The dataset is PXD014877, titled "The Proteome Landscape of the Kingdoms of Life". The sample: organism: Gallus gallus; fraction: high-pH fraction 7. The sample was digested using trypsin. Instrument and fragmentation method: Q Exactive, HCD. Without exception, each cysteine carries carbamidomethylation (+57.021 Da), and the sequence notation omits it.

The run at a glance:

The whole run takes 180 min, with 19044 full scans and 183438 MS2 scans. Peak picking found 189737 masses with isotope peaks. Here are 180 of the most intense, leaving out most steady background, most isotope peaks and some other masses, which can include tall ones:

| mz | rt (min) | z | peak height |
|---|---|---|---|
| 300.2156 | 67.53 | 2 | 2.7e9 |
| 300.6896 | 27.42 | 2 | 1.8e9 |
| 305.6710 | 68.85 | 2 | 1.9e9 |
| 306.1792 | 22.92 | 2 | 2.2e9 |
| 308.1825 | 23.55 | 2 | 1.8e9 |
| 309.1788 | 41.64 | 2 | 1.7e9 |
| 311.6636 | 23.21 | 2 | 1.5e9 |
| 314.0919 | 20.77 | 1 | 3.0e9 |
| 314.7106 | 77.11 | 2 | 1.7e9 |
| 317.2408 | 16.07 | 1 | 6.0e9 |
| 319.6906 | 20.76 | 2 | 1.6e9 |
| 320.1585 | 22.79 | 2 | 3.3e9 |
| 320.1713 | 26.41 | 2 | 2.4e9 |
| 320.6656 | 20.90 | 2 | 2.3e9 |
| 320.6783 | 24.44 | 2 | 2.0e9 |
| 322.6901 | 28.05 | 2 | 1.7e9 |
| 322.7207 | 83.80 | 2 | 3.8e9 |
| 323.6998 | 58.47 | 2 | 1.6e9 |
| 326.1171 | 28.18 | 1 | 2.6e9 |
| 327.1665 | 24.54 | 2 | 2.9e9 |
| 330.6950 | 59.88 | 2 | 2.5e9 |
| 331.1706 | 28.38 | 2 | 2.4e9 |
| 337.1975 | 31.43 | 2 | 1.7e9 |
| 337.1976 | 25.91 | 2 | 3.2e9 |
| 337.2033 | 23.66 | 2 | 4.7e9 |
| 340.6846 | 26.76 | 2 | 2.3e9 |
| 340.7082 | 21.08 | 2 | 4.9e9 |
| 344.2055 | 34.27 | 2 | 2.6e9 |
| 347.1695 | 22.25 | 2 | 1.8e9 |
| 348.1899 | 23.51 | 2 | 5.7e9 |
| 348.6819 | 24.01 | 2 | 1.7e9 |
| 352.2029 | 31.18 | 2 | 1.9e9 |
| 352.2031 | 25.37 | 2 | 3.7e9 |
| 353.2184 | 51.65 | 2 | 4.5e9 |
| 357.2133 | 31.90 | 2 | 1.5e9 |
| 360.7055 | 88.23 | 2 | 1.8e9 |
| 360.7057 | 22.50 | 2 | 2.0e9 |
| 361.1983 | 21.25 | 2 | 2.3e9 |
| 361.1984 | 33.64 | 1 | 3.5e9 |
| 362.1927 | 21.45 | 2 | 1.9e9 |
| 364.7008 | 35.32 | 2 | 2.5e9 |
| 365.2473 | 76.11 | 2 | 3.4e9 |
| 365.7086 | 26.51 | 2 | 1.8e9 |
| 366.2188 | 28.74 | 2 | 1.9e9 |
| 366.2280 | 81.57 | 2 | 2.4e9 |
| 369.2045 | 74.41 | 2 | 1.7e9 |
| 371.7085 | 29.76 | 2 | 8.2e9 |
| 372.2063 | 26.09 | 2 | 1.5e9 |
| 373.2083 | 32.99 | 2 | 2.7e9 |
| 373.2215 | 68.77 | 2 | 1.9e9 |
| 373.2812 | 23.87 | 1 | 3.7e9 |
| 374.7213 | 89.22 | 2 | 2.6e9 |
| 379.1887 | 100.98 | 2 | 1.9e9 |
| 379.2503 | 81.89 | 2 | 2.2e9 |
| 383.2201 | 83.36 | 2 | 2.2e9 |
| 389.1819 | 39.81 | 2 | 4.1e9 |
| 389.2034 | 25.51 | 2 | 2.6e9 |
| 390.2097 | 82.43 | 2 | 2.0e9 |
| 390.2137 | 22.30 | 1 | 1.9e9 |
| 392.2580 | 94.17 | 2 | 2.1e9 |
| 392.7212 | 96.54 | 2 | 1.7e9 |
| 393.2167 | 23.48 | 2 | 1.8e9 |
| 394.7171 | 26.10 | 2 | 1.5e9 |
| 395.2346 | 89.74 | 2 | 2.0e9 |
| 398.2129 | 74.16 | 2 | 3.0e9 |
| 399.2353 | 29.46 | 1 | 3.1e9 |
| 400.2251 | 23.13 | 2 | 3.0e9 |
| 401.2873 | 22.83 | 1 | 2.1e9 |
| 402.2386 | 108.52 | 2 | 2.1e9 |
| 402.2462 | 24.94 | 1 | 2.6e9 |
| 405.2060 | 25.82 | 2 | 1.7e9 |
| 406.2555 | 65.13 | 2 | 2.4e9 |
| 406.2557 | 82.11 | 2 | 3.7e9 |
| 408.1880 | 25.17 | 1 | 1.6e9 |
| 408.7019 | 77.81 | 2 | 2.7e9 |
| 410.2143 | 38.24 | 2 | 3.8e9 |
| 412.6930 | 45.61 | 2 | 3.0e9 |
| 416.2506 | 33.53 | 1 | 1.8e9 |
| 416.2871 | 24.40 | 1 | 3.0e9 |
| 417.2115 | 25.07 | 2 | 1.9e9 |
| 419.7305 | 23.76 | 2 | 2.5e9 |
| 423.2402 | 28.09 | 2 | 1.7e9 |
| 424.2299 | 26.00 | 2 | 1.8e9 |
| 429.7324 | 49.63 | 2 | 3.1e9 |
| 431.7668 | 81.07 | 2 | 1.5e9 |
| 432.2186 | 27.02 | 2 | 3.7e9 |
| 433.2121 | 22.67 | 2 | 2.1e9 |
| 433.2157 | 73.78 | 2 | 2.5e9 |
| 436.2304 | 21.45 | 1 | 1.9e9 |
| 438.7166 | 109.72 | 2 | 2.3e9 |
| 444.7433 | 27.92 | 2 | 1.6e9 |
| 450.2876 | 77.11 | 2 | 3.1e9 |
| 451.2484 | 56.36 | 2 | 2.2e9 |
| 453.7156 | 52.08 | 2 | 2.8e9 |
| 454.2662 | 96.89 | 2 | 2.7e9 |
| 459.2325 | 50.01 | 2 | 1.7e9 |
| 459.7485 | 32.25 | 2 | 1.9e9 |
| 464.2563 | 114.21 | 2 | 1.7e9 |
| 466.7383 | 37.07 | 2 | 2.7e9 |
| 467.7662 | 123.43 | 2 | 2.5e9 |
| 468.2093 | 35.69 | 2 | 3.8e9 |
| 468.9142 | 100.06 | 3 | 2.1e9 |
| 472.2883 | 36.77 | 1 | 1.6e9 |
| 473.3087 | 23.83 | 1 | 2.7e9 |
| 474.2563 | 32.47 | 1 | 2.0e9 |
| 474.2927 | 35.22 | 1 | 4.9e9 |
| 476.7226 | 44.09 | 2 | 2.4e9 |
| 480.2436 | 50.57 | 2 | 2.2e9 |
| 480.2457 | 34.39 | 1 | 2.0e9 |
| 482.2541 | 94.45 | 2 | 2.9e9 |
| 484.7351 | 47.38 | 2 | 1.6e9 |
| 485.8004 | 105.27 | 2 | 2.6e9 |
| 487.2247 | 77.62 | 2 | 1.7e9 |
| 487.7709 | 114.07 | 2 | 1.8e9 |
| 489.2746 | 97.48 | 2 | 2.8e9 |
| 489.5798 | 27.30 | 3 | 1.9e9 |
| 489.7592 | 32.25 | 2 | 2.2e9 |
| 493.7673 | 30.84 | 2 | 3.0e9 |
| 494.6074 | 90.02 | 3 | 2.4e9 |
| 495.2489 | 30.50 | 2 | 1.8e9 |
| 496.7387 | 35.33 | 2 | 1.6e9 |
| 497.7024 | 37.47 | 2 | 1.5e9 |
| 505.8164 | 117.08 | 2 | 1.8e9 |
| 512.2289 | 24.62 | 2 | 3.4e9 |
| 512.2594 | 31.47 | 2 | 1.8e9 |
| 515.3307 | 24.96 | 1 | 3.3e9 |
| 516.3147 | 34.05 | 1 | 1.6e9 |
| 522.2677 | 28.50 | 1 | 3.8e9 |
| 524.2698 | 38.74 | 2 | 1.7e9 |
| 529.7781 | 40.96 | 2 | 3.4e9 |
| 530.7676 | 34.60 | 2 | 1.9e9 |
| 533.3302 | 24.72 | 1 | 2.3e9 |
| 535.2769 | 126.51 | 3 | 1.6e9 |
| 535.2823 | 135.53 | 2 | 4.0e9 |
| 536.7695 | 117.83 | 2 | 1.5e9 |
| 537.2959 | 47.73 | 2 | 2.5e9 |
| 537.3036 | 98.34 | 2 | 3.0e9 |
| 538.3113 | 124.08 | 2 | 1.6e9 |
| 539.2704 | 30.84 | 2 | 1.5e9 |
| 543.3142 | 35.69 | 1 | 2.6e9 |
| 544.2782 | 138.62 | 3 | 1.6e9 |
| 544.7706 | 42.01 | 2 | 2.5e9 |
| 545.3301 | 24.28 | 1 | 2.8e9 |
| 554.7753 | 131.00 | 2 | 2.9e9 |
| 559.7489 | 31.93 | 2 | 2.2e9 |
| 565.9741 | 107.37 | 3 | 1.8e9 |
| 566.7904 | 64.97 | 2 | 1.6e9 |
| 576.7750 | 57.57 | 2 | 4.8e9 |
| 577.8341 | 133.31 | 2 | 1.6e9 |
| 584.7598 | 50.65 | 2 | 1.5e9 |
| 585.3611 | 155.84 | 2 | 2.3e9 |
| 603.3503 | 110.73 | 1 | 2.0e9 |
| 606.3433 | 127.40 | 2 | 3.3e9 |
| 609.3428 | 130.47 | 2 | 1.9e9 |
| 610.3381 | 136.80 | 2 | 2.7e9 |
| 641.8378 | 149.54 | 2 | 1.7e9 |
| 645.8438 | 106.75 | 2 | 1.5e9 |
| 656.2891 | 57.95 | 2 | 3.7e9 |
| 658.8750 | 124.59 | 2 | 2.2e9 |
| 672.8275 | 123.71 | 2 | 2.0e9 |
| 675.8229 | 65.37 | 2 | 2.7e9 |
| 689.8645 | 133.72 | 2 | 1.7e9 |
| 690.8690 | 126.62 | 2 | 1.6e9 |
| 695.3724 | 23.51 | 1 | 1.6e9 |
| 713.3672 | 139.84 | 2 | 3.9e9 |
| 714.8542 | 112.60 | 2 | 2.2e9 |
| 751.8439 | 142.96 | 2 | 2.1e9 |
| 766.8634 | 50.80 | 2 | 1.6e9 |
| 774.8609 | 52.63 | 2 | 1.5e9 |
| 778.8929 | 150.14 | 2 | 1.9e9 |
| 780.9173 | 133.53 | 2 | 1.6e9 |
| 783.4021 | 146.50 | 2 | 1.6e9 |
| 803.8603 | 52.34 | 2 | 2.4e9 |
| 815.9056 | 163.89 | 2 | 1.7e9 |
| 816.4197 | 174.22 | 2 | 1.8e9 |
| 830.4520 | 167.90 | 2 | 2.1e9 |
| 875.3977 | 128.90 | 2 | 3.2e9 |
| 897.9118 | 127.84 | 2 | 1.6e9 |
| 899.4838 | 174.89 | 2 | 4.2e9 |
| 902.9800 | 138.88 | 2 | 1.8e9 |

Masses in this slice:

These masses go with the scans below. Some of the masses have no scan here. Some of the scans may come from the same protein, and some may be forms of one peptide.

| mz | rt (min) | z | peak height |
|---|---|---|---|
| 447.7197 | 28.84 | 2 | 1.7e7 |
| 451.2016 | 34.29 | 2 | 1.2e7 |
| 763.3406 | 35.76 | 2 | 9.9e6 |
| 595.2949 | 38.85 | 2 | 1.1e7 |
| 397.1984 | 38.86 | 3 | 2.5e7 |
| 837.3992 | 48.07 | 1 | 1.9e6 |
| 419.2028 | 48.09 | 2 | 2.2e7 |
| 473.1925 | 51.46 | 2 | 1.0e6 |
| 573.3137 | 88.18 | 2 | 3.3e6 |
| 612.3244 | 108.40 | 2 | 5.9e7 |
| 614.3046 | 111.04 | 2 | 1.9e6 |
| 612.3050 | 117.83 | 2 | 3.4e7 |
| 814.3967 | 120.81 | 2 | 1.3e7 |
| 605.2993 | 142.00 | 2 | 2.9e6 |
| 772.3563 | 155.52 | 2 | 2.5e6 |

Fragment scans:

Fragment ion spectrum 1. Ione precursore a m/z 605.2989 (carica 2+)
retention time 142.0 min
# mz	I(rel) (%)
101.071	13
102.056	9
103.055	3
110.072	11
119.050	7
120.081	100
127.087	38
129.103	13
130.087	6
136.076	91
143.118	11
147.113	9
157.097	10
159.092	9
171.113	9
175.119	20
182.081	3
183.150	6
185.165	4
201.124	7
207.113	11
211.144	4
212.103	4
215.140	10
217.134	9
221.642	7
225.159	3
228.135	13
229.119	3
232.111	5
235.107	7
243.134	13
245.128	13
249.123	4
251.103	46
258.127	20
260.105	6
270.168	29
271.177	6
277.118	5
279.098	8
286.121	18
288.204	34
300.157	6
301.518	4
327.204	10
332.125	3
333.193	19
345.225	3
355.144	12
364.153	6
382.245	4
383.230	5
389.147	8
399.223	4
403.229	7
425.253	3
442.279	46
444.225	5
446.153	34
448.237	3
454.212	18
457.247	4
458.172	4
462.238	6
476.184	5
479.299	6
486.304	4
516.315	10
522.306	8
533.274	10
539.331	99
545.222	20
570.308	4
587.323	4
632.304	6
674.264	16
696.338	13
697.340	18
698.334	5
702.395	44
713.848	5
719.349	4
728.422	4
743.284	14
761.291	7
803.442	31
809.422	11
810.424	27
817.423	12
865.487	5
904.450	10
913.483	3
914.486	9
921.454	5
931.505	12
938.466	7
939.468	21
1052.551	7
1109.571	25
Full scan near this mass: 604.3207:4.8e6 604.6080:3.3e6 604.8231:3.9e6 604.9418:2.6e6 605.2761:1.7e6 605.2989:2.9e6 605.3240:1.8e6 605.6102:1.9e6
Matched peaks:
175.12	y1 +R
288.20	y2 +L
403.23	y3 +D
516.32	y4 +L
702.40	y5 +W
803.44	y6 +T
931.51	y7 +Q
279.10	b2 +DY
271.18	y2-17
913.48	y7-18
457.25	y7-18^2
389.15	b3-18
251.10	a2
101.07	Imm-Q
136.08	Imm-Y
159.09	Imm-W
Match: DYQTWLDLR
Confidence: 0.99
Alternatives: none
Protein: Serine/threonine-protein kinase (PRKD3, E1C6T4) (or a close relative)

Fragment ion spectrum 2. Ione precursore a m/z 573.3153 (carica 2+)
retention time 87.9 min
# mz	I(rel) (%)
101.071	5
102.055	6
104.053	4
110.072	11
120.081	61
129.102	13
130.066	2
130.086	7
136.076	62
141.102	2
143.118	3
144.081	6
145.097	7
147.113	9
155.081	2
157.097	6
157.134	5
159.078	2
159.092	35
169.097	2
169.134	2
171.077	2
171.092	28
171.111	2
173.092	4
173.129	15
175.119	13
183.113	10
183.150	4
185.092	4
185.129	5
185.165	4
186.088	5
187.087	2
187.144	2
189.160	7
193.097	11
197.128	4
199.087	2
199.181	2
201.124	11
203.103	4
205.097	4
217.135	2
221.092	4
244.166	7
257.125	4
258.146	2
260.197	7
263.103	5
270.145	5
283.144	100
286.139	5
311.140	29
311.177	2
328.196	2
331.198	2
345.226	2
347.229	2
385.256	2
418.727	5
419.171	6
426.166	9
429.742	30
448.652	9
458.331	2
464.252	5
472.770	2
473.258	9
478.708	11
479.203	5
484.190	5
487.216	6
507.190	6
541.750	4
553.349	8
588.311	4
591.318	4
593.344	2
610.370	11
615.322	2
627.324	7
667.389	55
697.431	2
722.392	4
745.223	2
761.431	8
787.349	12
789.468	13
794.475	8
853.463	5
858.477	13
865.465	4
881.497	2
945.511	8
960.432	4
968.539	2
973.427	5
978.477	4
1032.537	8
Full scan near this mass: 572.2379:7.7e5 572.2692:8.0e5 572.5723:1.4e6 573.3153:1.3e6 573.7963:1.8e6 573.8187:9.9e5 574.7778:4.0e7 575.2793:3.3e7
Matched peaks:
147.11	y1 +K
244.17	y2 +P
331.20	y3 +S
591.32	y5 +M[Oxidation]I
761.43	y7 +GL
858.48	y8 +P
429.74	y8^2
945.51	y9 +S
473.26	y9^2
1032.54	y10 +S
201.12	b2 +IS
129.10	y1-18
130.09	y1-17
697.43	y7-64
794.48	y8-64
464.25	y9-18^2
968.54	y10-64
183.11	b2-18
270.15	b3-18
173.13	a2
104.05	Imm-M
Match: ISSPGLM[Oxidation]ISPK
Confidence: 0.99
Alternatives: none
Protein: Sodium/potassium-transporting ATPase subunit beta-3 (ATP1B3, P33879)

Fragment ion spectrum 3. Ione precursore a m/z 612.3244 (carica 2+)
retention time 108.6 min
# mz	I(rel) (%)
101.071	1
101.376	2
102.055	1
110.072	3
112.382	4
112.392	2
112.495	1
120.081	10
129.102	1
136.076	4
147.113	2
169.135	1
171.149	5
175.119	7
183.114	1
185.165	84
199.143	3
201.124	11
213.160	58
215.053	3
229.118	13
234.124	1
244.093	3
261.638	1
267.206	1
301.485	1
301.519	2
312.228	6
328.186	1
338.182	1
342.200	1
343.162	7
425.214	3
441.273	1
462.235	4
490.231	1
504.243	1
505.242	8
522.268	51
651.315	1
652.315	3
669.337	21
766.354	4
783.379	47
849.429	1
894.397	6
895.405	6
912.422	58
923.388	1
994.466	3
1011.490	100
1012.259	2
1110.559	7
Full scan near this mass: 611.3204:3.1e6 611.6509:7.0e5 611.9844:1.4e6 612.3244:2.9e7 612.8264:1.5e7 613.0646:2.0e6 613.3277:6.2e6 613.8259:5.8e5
Matched peaks:
175.12	y1 +R
338.18	y2 +Y
425.21	y3 +S
522.27	y4 +P
669.34	y5 +F
783.38	y6 +N
912.42	y7 +E
1011.49	y8 +V
1110.56	y9 +V
213.16	b2 +LV
312.23	b3 +V
441.27	b4 +E
505.24	y4-17
652.32	y5-17
766.35	y6-17
994.47	y8-17
185.17	a2
171.15	internal-VV-28
199.14	internal-VV
201.12	internal-VE-28
229.12	internal-VE
244.09	internal-EN
328.19	internal-VVE
343.16	internal-VEN
490.23	internal-VENF
102.06	Imm-E
120.08	Imm-F
136.08	Imm-Y
Match: LVVENFPSYR
Confidence: 0.99
Alternatives: none
Protein: Queuosine 5'-phosphate N-glycosylase/hydrolase (QNG1, E1C455)

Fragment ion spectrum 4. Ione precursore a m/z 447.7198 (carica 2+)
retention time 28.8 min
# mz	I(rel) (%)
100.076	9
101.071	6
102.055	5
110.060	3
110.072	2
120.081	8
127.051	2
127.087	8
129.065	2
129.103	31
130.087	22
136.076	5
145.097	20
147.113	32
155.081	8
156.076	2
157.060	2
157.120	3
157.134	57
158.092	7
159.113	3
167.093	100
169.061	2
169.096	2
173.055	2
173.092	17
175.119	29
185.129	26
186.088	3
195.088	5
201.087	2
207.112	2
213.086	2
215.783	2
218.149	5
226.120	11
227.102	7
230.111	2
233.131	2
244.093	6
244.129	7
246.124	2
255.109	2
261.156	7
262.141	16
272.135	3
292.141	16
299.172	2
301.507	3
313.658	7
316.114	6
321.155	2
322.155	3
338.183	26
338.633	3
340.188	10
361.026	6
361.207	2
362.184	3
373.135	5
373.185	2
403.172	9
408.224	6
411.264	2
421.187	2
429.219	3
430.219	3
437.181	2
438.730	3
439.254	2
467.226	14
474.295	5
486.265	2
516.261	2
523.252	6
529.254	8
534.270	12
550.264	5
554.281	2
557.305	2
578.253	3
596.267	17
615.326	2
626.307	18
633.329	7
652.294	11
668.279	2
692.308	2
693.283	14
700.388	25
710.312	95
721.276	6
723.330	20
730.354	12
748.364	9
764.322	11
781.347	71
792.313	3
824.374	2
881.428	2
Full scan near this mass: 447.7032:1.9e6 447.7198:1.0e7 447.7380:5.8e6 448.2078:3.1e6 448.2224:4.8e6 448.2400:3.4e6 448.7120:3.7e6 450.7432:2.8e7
Matched peaks:
175.12	y1 +R
338.18	y2 +Y
467.23	y3 +E
596.27	y4 +E
710.31	y5 +N
781.35	y6 +A
185.13	b2 +LA
299.17	b3 +N
158.09	y1-17
321.16	y2-17
578.25	y4-18
693.28	y5-17
764.32	y6-17
157.13	a2
373.14	internal-NEE
102.06	Imm-E
136.08	Imm-Y
Match: LANEEYR
Confidence: 0.99
Alternatives: none
Protein: Transmembrane protein 199 (TMEM199, A0A8V1ANL7)
Apparently also in the isolation window: ATAEDFNK/2 at m/z 448.21, with y1 147.11, b2 173.09, b3 244.13, y2 261.16, y3 408.22, y4 523.25, y5 652.29, y6 723.33

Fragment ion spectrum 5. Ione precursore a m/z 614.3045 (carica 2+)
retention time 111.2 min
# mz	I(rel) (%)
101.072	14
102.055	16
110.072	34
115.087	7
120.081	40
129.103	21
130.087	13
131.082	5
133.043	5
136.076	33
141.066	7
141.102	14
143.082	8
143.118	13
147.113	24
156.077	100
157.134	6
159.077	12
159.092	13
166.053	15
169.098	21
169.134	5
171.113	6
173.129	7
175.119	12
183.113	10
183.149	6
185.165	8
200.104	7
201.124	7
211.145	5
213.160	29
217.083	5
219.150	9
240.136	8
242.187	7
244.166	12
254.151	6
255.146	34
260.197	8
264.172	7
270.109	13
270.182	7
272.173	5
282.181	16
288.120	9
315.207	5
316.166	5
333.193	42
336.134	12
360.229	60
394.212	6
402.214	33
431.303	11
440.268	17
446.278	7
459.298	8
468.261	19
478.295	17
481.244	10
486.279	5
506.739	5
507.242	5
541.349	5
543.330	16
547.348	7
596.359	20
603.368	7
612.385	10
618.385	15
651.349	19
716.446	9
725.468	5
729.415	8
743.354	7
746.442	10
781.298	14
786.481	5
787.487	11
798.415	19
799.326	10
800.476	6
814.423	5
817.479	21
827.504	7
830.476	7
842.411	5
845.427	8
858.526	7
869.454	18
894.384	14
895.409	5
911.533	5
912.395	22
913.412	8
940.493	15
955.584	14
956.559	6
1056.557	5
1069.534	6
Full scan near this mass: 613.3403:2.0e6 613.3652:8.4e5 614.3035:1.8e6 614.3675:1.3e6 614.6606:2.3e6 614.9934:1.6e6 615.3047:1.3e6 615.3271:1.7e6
Matched peaks: no assignments
Match: no confident match

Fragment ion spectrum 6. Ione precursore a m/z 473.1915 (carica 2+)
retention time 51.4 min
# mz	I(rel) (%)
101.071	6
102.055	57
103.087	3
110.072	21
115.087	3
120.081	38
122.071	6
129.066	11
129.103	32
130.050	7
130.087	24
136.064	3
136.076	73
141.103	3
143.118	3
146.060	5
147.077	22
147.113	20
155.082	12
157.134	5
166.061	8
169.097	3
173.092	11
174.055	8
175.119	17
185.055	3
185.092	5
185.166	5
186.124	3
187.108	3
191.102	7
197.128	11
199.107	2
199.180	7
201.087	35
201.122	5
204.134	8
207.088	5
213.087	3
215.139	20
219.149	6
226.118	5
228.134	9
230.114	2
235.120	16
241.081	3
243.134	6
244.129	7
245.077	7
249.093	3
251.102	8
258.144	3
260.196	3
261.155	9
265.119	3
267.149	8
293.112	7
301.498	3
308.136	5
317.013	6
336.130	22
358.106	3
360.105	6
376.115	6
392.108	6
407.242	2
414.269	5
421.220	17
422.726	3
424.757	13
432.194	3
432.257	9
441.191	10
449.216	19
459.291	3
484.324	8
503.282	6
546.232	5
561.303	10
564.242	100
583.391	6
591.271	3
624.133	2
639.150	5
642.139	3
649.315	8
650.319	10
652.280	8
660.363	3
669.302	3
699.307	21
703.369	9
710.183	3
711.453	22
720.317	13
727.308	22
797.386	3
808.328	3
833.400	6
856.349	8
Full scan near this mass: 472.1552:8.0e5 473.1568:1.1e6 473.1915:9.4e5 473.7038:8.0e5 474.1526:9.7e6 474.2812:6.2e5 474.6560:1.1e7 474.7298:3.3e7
Matched peaks: no assignments
Match: no reliable match

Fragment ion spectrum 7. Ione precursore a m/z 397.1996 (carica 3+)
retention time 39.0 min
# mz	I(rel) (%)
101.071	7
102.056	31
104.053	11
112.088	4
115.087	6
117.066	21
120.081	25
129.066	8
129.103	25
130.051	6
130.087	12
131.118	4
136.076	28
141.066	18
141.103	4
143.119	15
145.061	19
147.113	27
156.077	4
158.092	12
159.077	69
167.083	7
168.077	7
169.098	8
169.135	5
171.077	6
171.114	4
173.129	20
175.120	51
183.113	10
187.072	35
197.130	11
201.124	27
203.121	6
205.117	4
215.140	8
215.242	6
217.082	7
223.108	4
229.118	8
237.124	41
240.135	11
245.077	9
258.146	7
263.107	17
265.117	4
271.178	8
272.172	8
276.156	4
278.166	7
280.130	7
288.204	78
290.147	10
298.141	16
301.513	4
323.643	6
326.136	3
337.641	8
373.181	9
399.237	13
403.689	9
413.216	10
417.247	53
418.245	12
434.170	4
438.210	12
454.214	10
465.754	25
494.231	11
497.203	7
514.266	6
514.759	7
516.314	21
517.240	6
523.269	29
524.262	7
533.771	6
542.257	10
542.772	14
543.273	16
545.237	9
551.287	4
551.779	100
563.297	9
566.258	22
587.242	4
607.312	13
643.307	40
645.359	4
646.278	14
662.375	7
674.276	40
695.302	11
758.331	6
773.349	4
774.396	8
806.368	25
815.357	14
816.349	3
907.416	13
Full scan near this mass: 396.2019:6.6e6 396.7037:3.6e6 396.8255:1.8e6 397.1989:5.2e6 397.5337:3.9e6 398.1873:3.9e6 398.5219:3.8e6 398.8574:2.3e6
Matched peaks:
175.12	y1 +R
288.20	y2 +I
417.25	y3 +E
516.31	y4 +V
645.36	y5 +E
774.40	y6 +E
465.75	y7^2 +R
523.27	y8^2 +D
551.78	y9^2 +G
145.06	b2 +SG
545.24	b5 +DRE
674.28	b6 +E
337.64	b6^2
773.35	b7 +V
158.09	y1-17
271.18	y2-17
399.24	y3-18
514.27	y8-18^2
514.76	y8-17^2
542.77	y9-18^2
117.07	a2
517.24	a5
646.28	a6
102.06	Imm-E
112.09	Imm-R-17
543.27	y9-18^2 isotope
Match: SGDREEVEIR
Confidence: 0.99
Alternatives: none
Protein: Queuosine 5'-phosphate N-glycosylase/hydrolase (QNG1, E1C455)

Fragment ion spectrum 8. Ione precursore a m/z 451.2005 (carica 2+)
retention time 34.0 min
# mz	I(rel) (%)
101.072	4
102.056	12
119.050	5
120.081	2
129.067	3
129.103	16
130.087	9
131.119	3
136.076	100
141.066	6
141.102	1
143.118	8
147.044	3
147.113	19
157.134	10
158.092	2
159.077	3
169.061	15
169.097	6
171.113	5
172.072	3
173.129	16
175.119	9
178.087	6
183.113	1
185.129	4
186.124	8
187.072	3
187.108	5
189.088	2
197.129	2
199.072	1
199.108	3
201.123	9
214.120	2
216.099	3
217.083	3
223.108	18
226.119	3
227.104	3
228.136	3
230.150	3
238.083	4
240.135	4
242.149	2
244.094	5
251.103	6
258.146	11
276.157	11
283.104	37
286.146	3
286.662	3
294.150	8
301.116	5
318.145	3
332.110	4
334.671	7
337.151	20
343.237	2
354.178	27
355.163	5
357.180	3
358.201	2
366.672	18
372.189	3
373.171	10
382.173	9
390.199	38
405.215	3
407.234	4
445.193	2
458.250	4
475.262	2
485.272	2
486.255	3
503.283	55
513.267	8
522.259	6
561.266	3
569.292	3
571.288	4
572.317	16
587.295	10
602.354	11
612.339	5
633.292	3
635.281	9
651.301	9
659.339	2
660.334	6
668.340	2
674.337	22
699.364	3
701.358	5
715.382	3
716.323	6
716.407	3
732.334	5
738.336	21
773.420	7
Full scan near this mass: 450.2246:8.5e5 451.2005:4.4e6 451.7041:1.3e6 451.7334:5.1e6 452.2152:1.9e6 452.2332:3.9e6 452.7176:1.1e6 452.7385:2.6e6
Matched peaks:
147.11	y1 +K
294.15	y2 +M[Oxidation]
407.23	y3 +L
522.26	y4 +D
651.30	y5 +E
738.34	y6 +S
251.10	b2 +YS
129.10	y1-18
130.09	y1-17
230.15	y2-64
343.24	y3-64
633.29	y5-18
674.34	y6-64
223.11	a2
332.11	internal-SED
445.19	internal-SEDL
102.06	Imm-E
136.08	Imm-Y
Match: YSEDLM[Oxidation]K
Confidence: 0.90
Alternatives: none
Protein: Queuosine 5'-phosphate N-glycosylase/hydrolase (QNG1, E1C455)

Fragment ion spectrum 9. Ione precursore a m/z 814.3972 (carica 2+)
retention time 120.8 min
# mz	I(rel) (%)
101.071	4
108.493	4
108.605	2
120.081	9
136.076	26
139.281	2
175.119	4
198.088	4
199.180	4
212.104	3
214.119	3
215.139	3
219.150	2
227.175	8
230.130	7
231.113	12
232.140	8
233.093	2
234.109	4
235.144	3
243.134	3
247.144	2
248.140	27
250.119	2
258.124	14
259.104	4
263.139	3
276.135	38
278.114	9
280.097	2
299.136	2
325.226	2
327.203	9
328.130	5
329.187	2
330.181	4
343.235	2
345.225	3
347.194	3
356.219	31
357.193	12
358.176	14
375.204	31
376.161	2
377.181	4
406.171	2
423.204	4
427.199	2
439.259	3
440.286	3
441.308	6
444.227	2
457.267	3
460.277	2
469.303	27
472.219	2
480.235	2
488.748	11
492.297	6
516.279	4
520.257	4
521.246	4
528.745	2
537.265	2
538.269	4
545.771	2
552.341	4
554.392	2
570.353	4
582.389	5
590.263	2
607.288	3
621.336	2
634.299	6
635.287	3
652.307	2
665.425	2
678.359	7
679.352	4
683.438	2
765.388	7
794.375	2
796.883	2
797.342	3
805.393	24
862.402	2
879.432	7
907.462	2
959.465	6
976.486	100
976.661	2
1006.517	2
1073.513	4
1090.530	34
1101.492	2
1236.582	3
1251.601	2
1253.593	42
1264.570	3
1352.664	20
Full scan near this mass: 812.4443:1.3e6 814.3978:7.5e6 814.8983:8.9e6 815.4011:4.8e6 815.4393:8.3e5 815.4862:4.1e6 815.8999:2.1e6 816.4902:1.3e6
Matched peaks:
175.12	y1 +R
232.14	y2 +G
345.23	y3 +L
492.30	y4 +F
621.34	y5 +E
678.36	y6 +G
765.39	y7 +S
879.43	y8 +N
976.49	y9 +P
488.75	y9^2
1090.53	y10 +N
545.77	y10^2
1253.59	y11 +Y
1352.66	y12 +V
276.14	b2 +QF
375.20	b3 +V
538.27	b4 +Y
652.31	b5 +N
862.40	y8-17
959.47	y9-17
480.24	y9-17^2
1073.51	y10-17
258.12	b2-18
357.19	b3-18
358.18	b3-17
520.26	b4-18
521.25	b4-17
634.30	b5-18
635.29	b5-17
101.07	a1
248.14	a2
805.39	precursor-18^2
212.10	internal-NP
219.15	internal-FV-28
235.14	internal-VY-28
247.14	internal-FV
250.12	internal-YN-28
259.10	internal-NSG
263.14	internal-VY
278.11	internal-YN
299.14	internal-PNS
120.08	Imm-F
136.08	Imm-Y
Match: QFVYNPNSGEFLGR
Confidence: 0.99
Alternatives: none
Protein: Sodium/potassium-transporting ATPase subunit beta-3 (ATP1B3, P33879)
Apparently also in the isolation window: AGFTGGMVIDYPNSAK/2 at m/z 814.39, with b4 377.18, y5 516.28, y9 1006.52, y12 1251.60

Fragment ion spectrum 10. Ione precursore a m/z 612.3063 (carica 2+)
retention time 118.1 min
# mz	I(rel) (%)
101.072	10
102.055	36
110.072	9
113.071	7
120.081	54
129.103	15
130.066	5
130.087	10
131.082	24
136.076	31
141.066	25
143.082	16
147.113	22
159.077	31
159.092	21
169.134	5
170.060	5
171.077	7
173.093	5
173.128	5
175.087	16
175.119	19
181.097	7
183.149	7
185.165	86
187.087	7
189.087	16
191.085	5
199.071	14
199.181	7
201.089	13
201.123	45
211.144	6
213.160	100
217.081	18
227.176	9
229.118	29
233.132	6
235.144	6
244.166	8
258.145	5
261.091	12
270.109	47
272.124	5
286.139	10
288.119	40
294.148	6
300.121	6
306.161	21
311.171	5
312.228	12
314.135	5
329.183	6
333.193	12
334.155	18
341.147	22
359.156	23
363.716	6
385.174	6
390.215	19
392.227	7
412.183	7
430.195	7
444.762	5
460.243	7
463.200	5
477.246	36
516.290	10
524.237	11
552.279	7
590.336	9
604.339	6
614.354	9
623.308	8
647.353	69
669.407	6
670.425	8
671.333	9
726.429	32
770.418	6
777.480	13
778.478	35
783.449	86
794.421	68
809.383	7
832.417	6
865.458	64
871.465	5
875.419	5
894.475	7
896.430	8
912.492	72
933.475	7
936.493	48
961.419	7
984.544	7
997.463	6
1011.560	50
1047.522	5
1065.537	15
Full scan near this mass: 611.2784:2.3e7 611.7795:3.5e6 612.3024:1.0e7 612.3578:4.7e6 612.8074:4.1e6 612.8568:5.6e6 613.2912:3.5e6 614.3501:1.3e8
Matched peaks:
147.11	y1 +K
333.19	y2 +W
390.22	y3 +G
477.25	y4 +S
590.34	y5 +L
647.35	y6 +G
794.42	y7 +F
865.46	y8 +A
936.49	y9 +A
1065.54	y10 +E
159.08	b2 +AS
288.12	b3 +E
359.16	b4 +A
430.20	b5 +A
129.10	y1-18
130.09	y1-17
460.24	y9-17^2
1047.52	y10-18
141.07	b2-18
270.11	b3-18
341.15	b4-18
412.18	b5-18
131.08	a2
258.15	internal-GLS
272.12	internal-EAA
102.06	Imm-E
120.08	Imm-F
159.09	Imm-W
Match: ASEAAFGLSGWK
Confidence: 0.99
Alternatives: none
Protein: Queuosine 5'-phosphate N-glycosylase/hydrolase (QNG1, E1C455)
Apparently also in the isolation window: VLVEGPLNNLR/2 at m/z 612.36, with y1 175.12, b2 213.16, b3 312.23, y4 516.29, y6 726.43, y7 783.45, y8 912.49, y9 1011.56

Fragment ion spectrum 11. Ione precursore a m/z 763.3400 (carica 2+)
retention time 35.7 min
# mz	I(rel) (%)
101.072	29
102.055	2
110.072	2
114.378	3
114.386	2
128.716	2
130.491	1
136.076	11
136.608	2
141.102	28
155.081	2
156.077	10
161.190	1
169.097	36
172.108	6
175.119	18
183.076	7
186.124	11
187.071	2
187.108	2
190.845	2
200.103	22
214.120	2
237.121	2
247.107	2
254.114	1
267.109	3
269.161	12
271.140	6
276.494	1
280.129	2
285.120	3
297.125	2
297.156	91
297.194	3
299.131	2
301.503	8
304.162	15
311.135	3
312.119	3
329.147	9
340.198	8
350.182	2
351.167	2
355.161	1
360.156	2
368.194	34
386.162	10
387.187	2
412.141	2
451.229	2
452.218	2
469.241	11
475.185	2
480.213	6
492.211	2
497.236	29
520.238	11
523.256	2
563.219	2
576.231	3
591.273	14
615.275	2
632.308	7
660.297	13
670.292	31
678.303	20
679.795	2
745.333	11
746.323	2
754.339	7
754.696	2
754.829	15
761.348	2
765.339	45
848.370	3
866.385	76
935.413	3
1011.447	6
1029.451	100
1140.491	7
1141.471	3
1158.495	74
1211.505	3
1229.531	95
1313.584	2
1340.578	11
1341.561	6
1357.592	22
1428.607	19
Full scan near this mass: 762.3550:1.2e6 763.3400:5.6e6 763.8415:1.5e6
Matched peaks:
175.12	y1 +R
304.16	y2 +E
520.24	y4 +SE
591.27	y5 +A
678.30	y6 +S
765.34	y7 +S
866.39	y8 +T
1029.45	y9 +Y
1158.50	y10 +E
1229.53	y11 +A
615.28	y11^2
1357.59	y12 +Q
169.10	b2 +PA
297.16	b3 +Q
368.19	b4 +A
497.24	b5 +E
660.30	b6 +Y
761.35	b7 +T
935.41	b9 +SS
1011.45	y9-18
1140.49	y10-18
1141.47	y10-17
670.29	y12-18^2
280.13	b3-17
350.18	b4-18
351.17	b4-17
480.21	b5-17
141.10	a2
269.16	a3
340.20	a4
469.24	a5
632.31	a6
754.34	precursor-18^2
754.83	precursor-17^2
172.11	internal-AQ-28
200.10	internal-AQ
271.14	internal-AQA
311.14	internal-QAE-18
329.15	internal-QAE
492.21	internal-QAEY
101.07	Imm-Q
102.06	Imm-E
136.08	Imm-Y
Match: PAQAEYTSSASEER
Confidence: 0.99
Alternatives: none
Protein: Serine/threonine-protein kinase (PRKD3, E1C6T4)

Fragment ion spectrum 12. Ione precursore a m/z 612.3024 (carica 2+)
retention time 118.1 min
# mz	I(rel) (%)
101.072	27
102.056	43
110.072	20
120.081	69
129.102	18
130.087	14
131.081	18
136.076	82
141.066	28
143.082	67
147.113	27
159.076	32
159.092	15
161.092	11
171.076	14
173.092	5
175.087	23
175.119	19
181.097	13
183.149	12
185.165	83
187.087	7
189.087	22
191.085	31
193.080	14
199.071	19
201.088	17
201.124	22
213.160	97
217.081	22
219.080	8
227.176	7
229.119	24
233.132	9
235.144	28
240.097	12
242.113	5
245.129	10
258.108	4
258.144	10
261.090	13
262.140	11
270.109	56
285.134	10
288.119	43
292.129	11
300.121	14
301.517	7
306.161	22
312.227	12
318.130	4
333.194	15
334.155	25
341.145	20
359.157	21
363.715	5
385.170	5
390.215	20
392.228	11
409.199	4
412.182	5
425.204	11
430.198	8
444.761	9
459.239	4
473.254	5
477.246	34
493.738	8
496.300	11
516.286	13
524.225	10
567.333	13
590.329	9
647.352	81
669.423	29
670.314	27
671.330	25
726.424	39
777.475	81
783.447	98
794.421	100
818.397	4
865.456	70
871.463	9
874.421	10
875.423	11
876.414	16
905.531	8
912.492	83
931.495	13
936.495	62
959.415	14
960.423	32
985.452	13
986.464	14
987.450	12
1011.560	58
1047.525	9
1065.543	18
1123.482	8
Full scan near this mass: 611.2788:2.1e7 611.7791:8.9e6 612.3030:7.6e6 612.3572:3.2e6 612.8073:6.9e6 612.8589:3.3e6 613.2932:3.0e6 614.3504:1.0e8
The same precursor as scan 10 and at about the same time. Recurring here: scan 10's y3, y4, y5, y6, y7, y8, y9 and y10.
Matched peaks:
147.11	y1 +K
333.19	y2 +W
390.22	y3 +G
477.25	y4 +S
590.33	y5 +L
647.35	y6 +G
794.42	y7 +F
865.46	y8 +A
936.50	y9 +A
1065.54	y10 +E
159.08	b2 +AS
288.12	b3 +E
359.16	b4 +A
430.20	b5 +A
129.10	y1-18
130.09	y1-17
459.24	y4-18
1047.53	y10-18
141.07	b2-18
270.11	b3-18
341.15	b4-18
412.18	b5-18
131.08	a2
258.14	internal-GLS
102.06	Imm-E
120.08	Imm-F
159.09	Imm-W
Match: ASEAAFGLSGWK
Confidence: 0.90
Alternatives: none
Protein: Queuosine 5'-phosphate N-glycosylase/hydrolase (QNG1, E1C455)
Apparently also in the isolation window: VLVEGPLNNLR/2 at m/z 612.36, with y1 175.12, b2 213.16, b3 312.23, y6 726.42, y7 783.45, y8 912.49, y9 1011.56

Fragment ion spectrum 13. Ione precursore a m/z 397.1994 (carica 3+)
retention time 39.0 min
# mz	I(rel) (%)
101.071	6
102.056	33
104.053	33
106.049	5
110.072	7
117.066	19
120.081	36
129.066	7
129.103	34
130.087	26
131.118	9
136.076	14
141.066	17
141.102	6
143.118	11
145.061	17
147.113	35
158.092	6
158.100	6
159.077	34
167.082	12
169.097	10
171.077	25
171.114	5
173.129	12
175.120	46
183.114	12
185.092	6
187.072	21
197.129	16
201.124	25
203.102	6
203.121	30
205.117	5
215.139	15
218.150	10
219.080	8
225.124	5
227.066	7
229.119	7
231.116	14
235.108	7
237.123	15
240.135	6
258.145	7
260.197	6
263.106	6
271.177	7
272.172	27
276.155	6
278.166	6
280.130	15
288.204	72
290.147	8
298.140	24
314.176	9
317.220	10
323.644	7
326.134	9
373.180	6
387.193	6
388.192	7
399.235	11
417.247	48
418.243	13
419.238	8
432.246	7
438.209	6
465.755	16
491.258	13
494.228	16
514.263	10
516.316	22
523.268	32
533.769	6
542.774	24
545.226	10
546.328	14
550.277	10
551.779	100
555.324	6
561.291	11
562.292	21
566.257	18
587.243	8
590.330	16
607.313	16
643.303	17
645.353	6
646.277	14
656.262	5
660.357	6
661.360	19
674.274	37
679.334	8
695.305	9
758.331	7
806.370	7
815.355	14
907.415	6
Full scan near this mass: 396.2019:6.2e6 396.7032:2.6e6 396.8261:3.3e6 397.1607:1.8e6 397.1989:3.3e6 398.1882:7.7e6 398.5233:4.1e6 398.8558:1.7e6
Same precursor as scan 7 and at about the same time. The peaks in common include that scan's y1, y2, y3, y4, y5, y7^2, y8^2 and y9^2.
Matched peaks:
175.12	y1 +R
288.20	y2 +I
417.25	y3 +E
516.32	y4 +V
645.35	y5 +E
465.76	y7^2 +RE
523.27	y8^2 +D
551.78	y9^2 +G
145.06	b2 +SG
545.23	b5 +DRE
674.27	b6 +E
158.09	y1-17
271.18	y2-17
399.24	y3-18
314.18	y5-18^2
514.26	y8-18^2
542.77	y9-18^2
656.26	b6-18
117.07	a2
646.28	a6
102.06	Imm-E
Match: SGDREEVEIR
Confidence: 0.99
Alternatives: none
Protein: Queuosine 5'-phosphate N-glycosylase/hydrolase (QNG1, E1C455)

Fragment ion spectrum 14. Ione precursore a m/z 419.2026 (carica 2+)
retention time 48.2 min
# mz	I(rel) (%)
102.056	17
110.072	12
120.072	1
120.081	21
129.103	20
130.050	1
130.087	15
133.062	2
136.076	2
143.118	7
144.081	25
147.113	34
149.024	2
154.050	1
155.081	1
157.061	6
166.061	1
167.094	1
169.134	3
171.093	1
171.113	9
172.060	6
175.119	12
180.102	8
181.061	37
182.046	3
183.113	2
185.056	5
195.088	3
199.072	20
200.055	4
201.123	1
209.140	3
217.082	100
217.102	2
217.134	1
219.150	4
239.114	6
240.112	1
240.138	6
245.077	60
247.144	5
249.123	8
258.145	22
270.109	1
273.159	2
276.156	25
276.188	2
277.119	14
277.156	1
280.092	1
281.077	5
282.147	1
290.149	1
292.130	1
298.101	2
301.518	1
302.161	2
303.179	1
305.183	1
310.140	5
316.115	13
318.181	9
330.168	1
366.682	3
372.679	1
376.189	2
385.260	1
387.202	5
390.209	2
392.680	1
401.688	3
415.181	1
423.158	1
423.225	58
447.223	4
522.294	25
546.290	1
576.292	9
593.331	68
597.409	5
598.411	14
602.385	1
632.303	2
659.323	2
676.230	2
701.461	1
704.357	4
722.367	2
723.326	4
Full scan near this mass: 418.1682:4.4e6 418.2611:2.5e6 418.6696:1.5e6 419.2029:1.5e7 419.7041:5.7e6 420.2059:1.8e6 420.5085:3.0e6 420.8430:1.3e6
Matched peaks:
147.11	y1 +K
276.16	y2 +E
423.23	y3 +F
522.29	y4 +V
593.33	y5 +A
722.37	y6 +E
245.08	b2 +DE
316.12	b3 +A
415.18	b4 +V
129.10	y1-18
130.09	y1-17
258.15	y2-18
704.36	y6-18
298.10	b3-18
217.08	a2
143.12	internal-AV-28
171.11	internal-AV
219.15	internal-VF-28
247.14	internal-VF
249.12	internal-FE-28
277.12	internal-FE
318.18	internal-AVF
376.19	internal-VFE
447.22	internal-EAVF
102.06	Imm-E
120.08	Imm-F
Match: DEAVFEK
Confidence: 0.95
Alternatives: none
Protein: Queuosine 5'-phosphate N-glycosylase/hydrolase (QNG1, E1C455)

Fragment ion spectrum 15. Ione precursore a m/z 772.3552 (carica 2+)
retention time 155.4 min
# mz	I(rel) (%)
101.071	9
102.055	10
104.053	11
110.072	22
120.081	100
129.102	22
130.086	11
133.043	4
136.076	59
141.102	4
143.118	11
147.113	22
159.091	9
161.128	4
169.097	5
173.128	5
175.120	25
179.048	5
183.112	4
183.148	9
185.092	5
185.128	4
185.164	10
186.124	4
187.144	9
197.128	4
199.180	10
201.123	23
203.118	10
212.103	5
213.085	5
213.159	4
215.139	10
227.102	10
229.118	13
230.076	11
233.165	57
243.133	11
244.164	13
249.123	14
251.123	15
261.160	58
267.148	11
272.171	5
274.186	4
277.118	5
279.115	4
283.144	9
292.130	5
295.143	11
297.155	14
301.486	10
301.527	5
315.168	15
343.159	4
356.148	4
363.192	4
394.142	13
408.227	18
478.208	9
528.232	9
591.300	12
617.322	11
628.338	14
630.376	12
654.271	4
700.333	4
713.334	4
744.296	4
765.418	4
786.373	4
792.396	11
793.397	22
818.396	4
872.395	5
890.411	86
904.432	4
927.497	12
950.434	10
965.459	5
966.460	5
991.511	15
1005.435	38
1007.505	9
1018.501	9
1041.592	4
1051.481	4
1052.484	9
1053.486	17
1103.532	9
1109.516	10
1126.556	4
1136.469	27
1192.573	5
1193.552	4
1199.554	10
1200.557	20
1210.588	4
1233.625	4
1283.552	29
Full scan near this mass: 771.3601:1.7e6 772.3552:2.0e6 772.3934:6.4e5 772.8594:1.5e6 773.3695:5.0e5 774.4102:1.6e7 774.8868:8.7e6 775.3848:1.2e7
Matched peaks:
147.11	y1 +K
363.19	y3 +TD
478.21	y4 +D
591.30	y5 +L
890.41	y8 +PSD
1005.44	y9 +D
1136.47	y10 +M
1283.55	y11 +F
261.16	b2 +IF
408.23	b3 +F
129.10	y1-18
130.09	y1-17
872.40	y8-18
233.17	a2
394.14	internal-FMD
528.23	internal-PSDLD
104.05	Imm-M
120.08	Imm-F
Match: IFFMDPSDLDTDK
Confidence: 0.99
Alternatives: none
Protein: Serine/threonine-protein kinase (PRKD3, E1C6T4)

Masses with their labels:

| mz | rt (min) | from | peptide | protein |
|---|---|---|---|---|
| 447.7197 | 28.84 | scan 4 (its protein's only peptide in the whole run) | LANEEYR | TMEM199 (rests on one peptide) |
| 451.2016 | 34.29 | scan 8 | YSEDLM[Oxidation]K | QNG1 |
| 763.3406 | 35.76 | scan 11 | PAQAEYTSSASEER | PRKD3 |
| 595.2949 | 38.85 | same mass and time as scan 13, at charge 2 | SGDREEVEIR | QNG1 |
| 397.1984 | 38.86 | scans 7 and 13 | SGDREEVEIR | QNG1 |
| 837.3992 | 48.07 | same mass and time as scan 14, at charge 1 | DEAVFEK | QNG1 |
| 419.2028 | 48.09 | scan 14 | DEAVFEK | QNG1 |
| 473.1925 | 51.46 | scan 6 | no label | - |
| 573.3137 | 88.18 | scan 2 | ISSPGLM[Oxidation]ISPK | ATP1B3 |
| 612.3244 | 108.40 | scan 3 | LVVENFPSYR | QNG1 |
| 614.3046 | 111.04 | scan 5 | no label | - |
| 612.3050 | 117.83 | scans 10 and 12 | ASEAAFGLSGWK | QNG1 |
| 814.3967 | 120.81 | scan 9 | QFVYNPNSGEFLGR | ATP1B3 |
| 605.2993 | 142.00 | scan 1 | DYQTWLDLR | PRKD3 (or a close relative) |
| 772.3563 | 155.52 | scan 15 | IFFMDPSDLDTDK | PRKD3 |

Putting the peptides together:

- Scans 1, 11 and 15: 3 peptides of Serine/threonine-protein kinase (PRKD3, E1C6T4). These scans cover residues 228-241, 370-382 and 834-842 of its 890 residues. 1 of the peptides could also come from a close relative.
- Scans 2 and 9: 2 peptides of Sodium/potassium-transporting ATPase subunit beta-3 (ATP1B3, P33879). These scans cover residues 18-31 and 76-86 of its 280 residues.
- Scans 3, 7, 8, 10, 12, 13 and 14: 5 peptides of Queuosine 5'-phosphate N-glycosylase/hydrolase (QNG1, E1C455). These scans cover residues 39-50, 184-200, 254-260 and 270-279 of its 341 residues.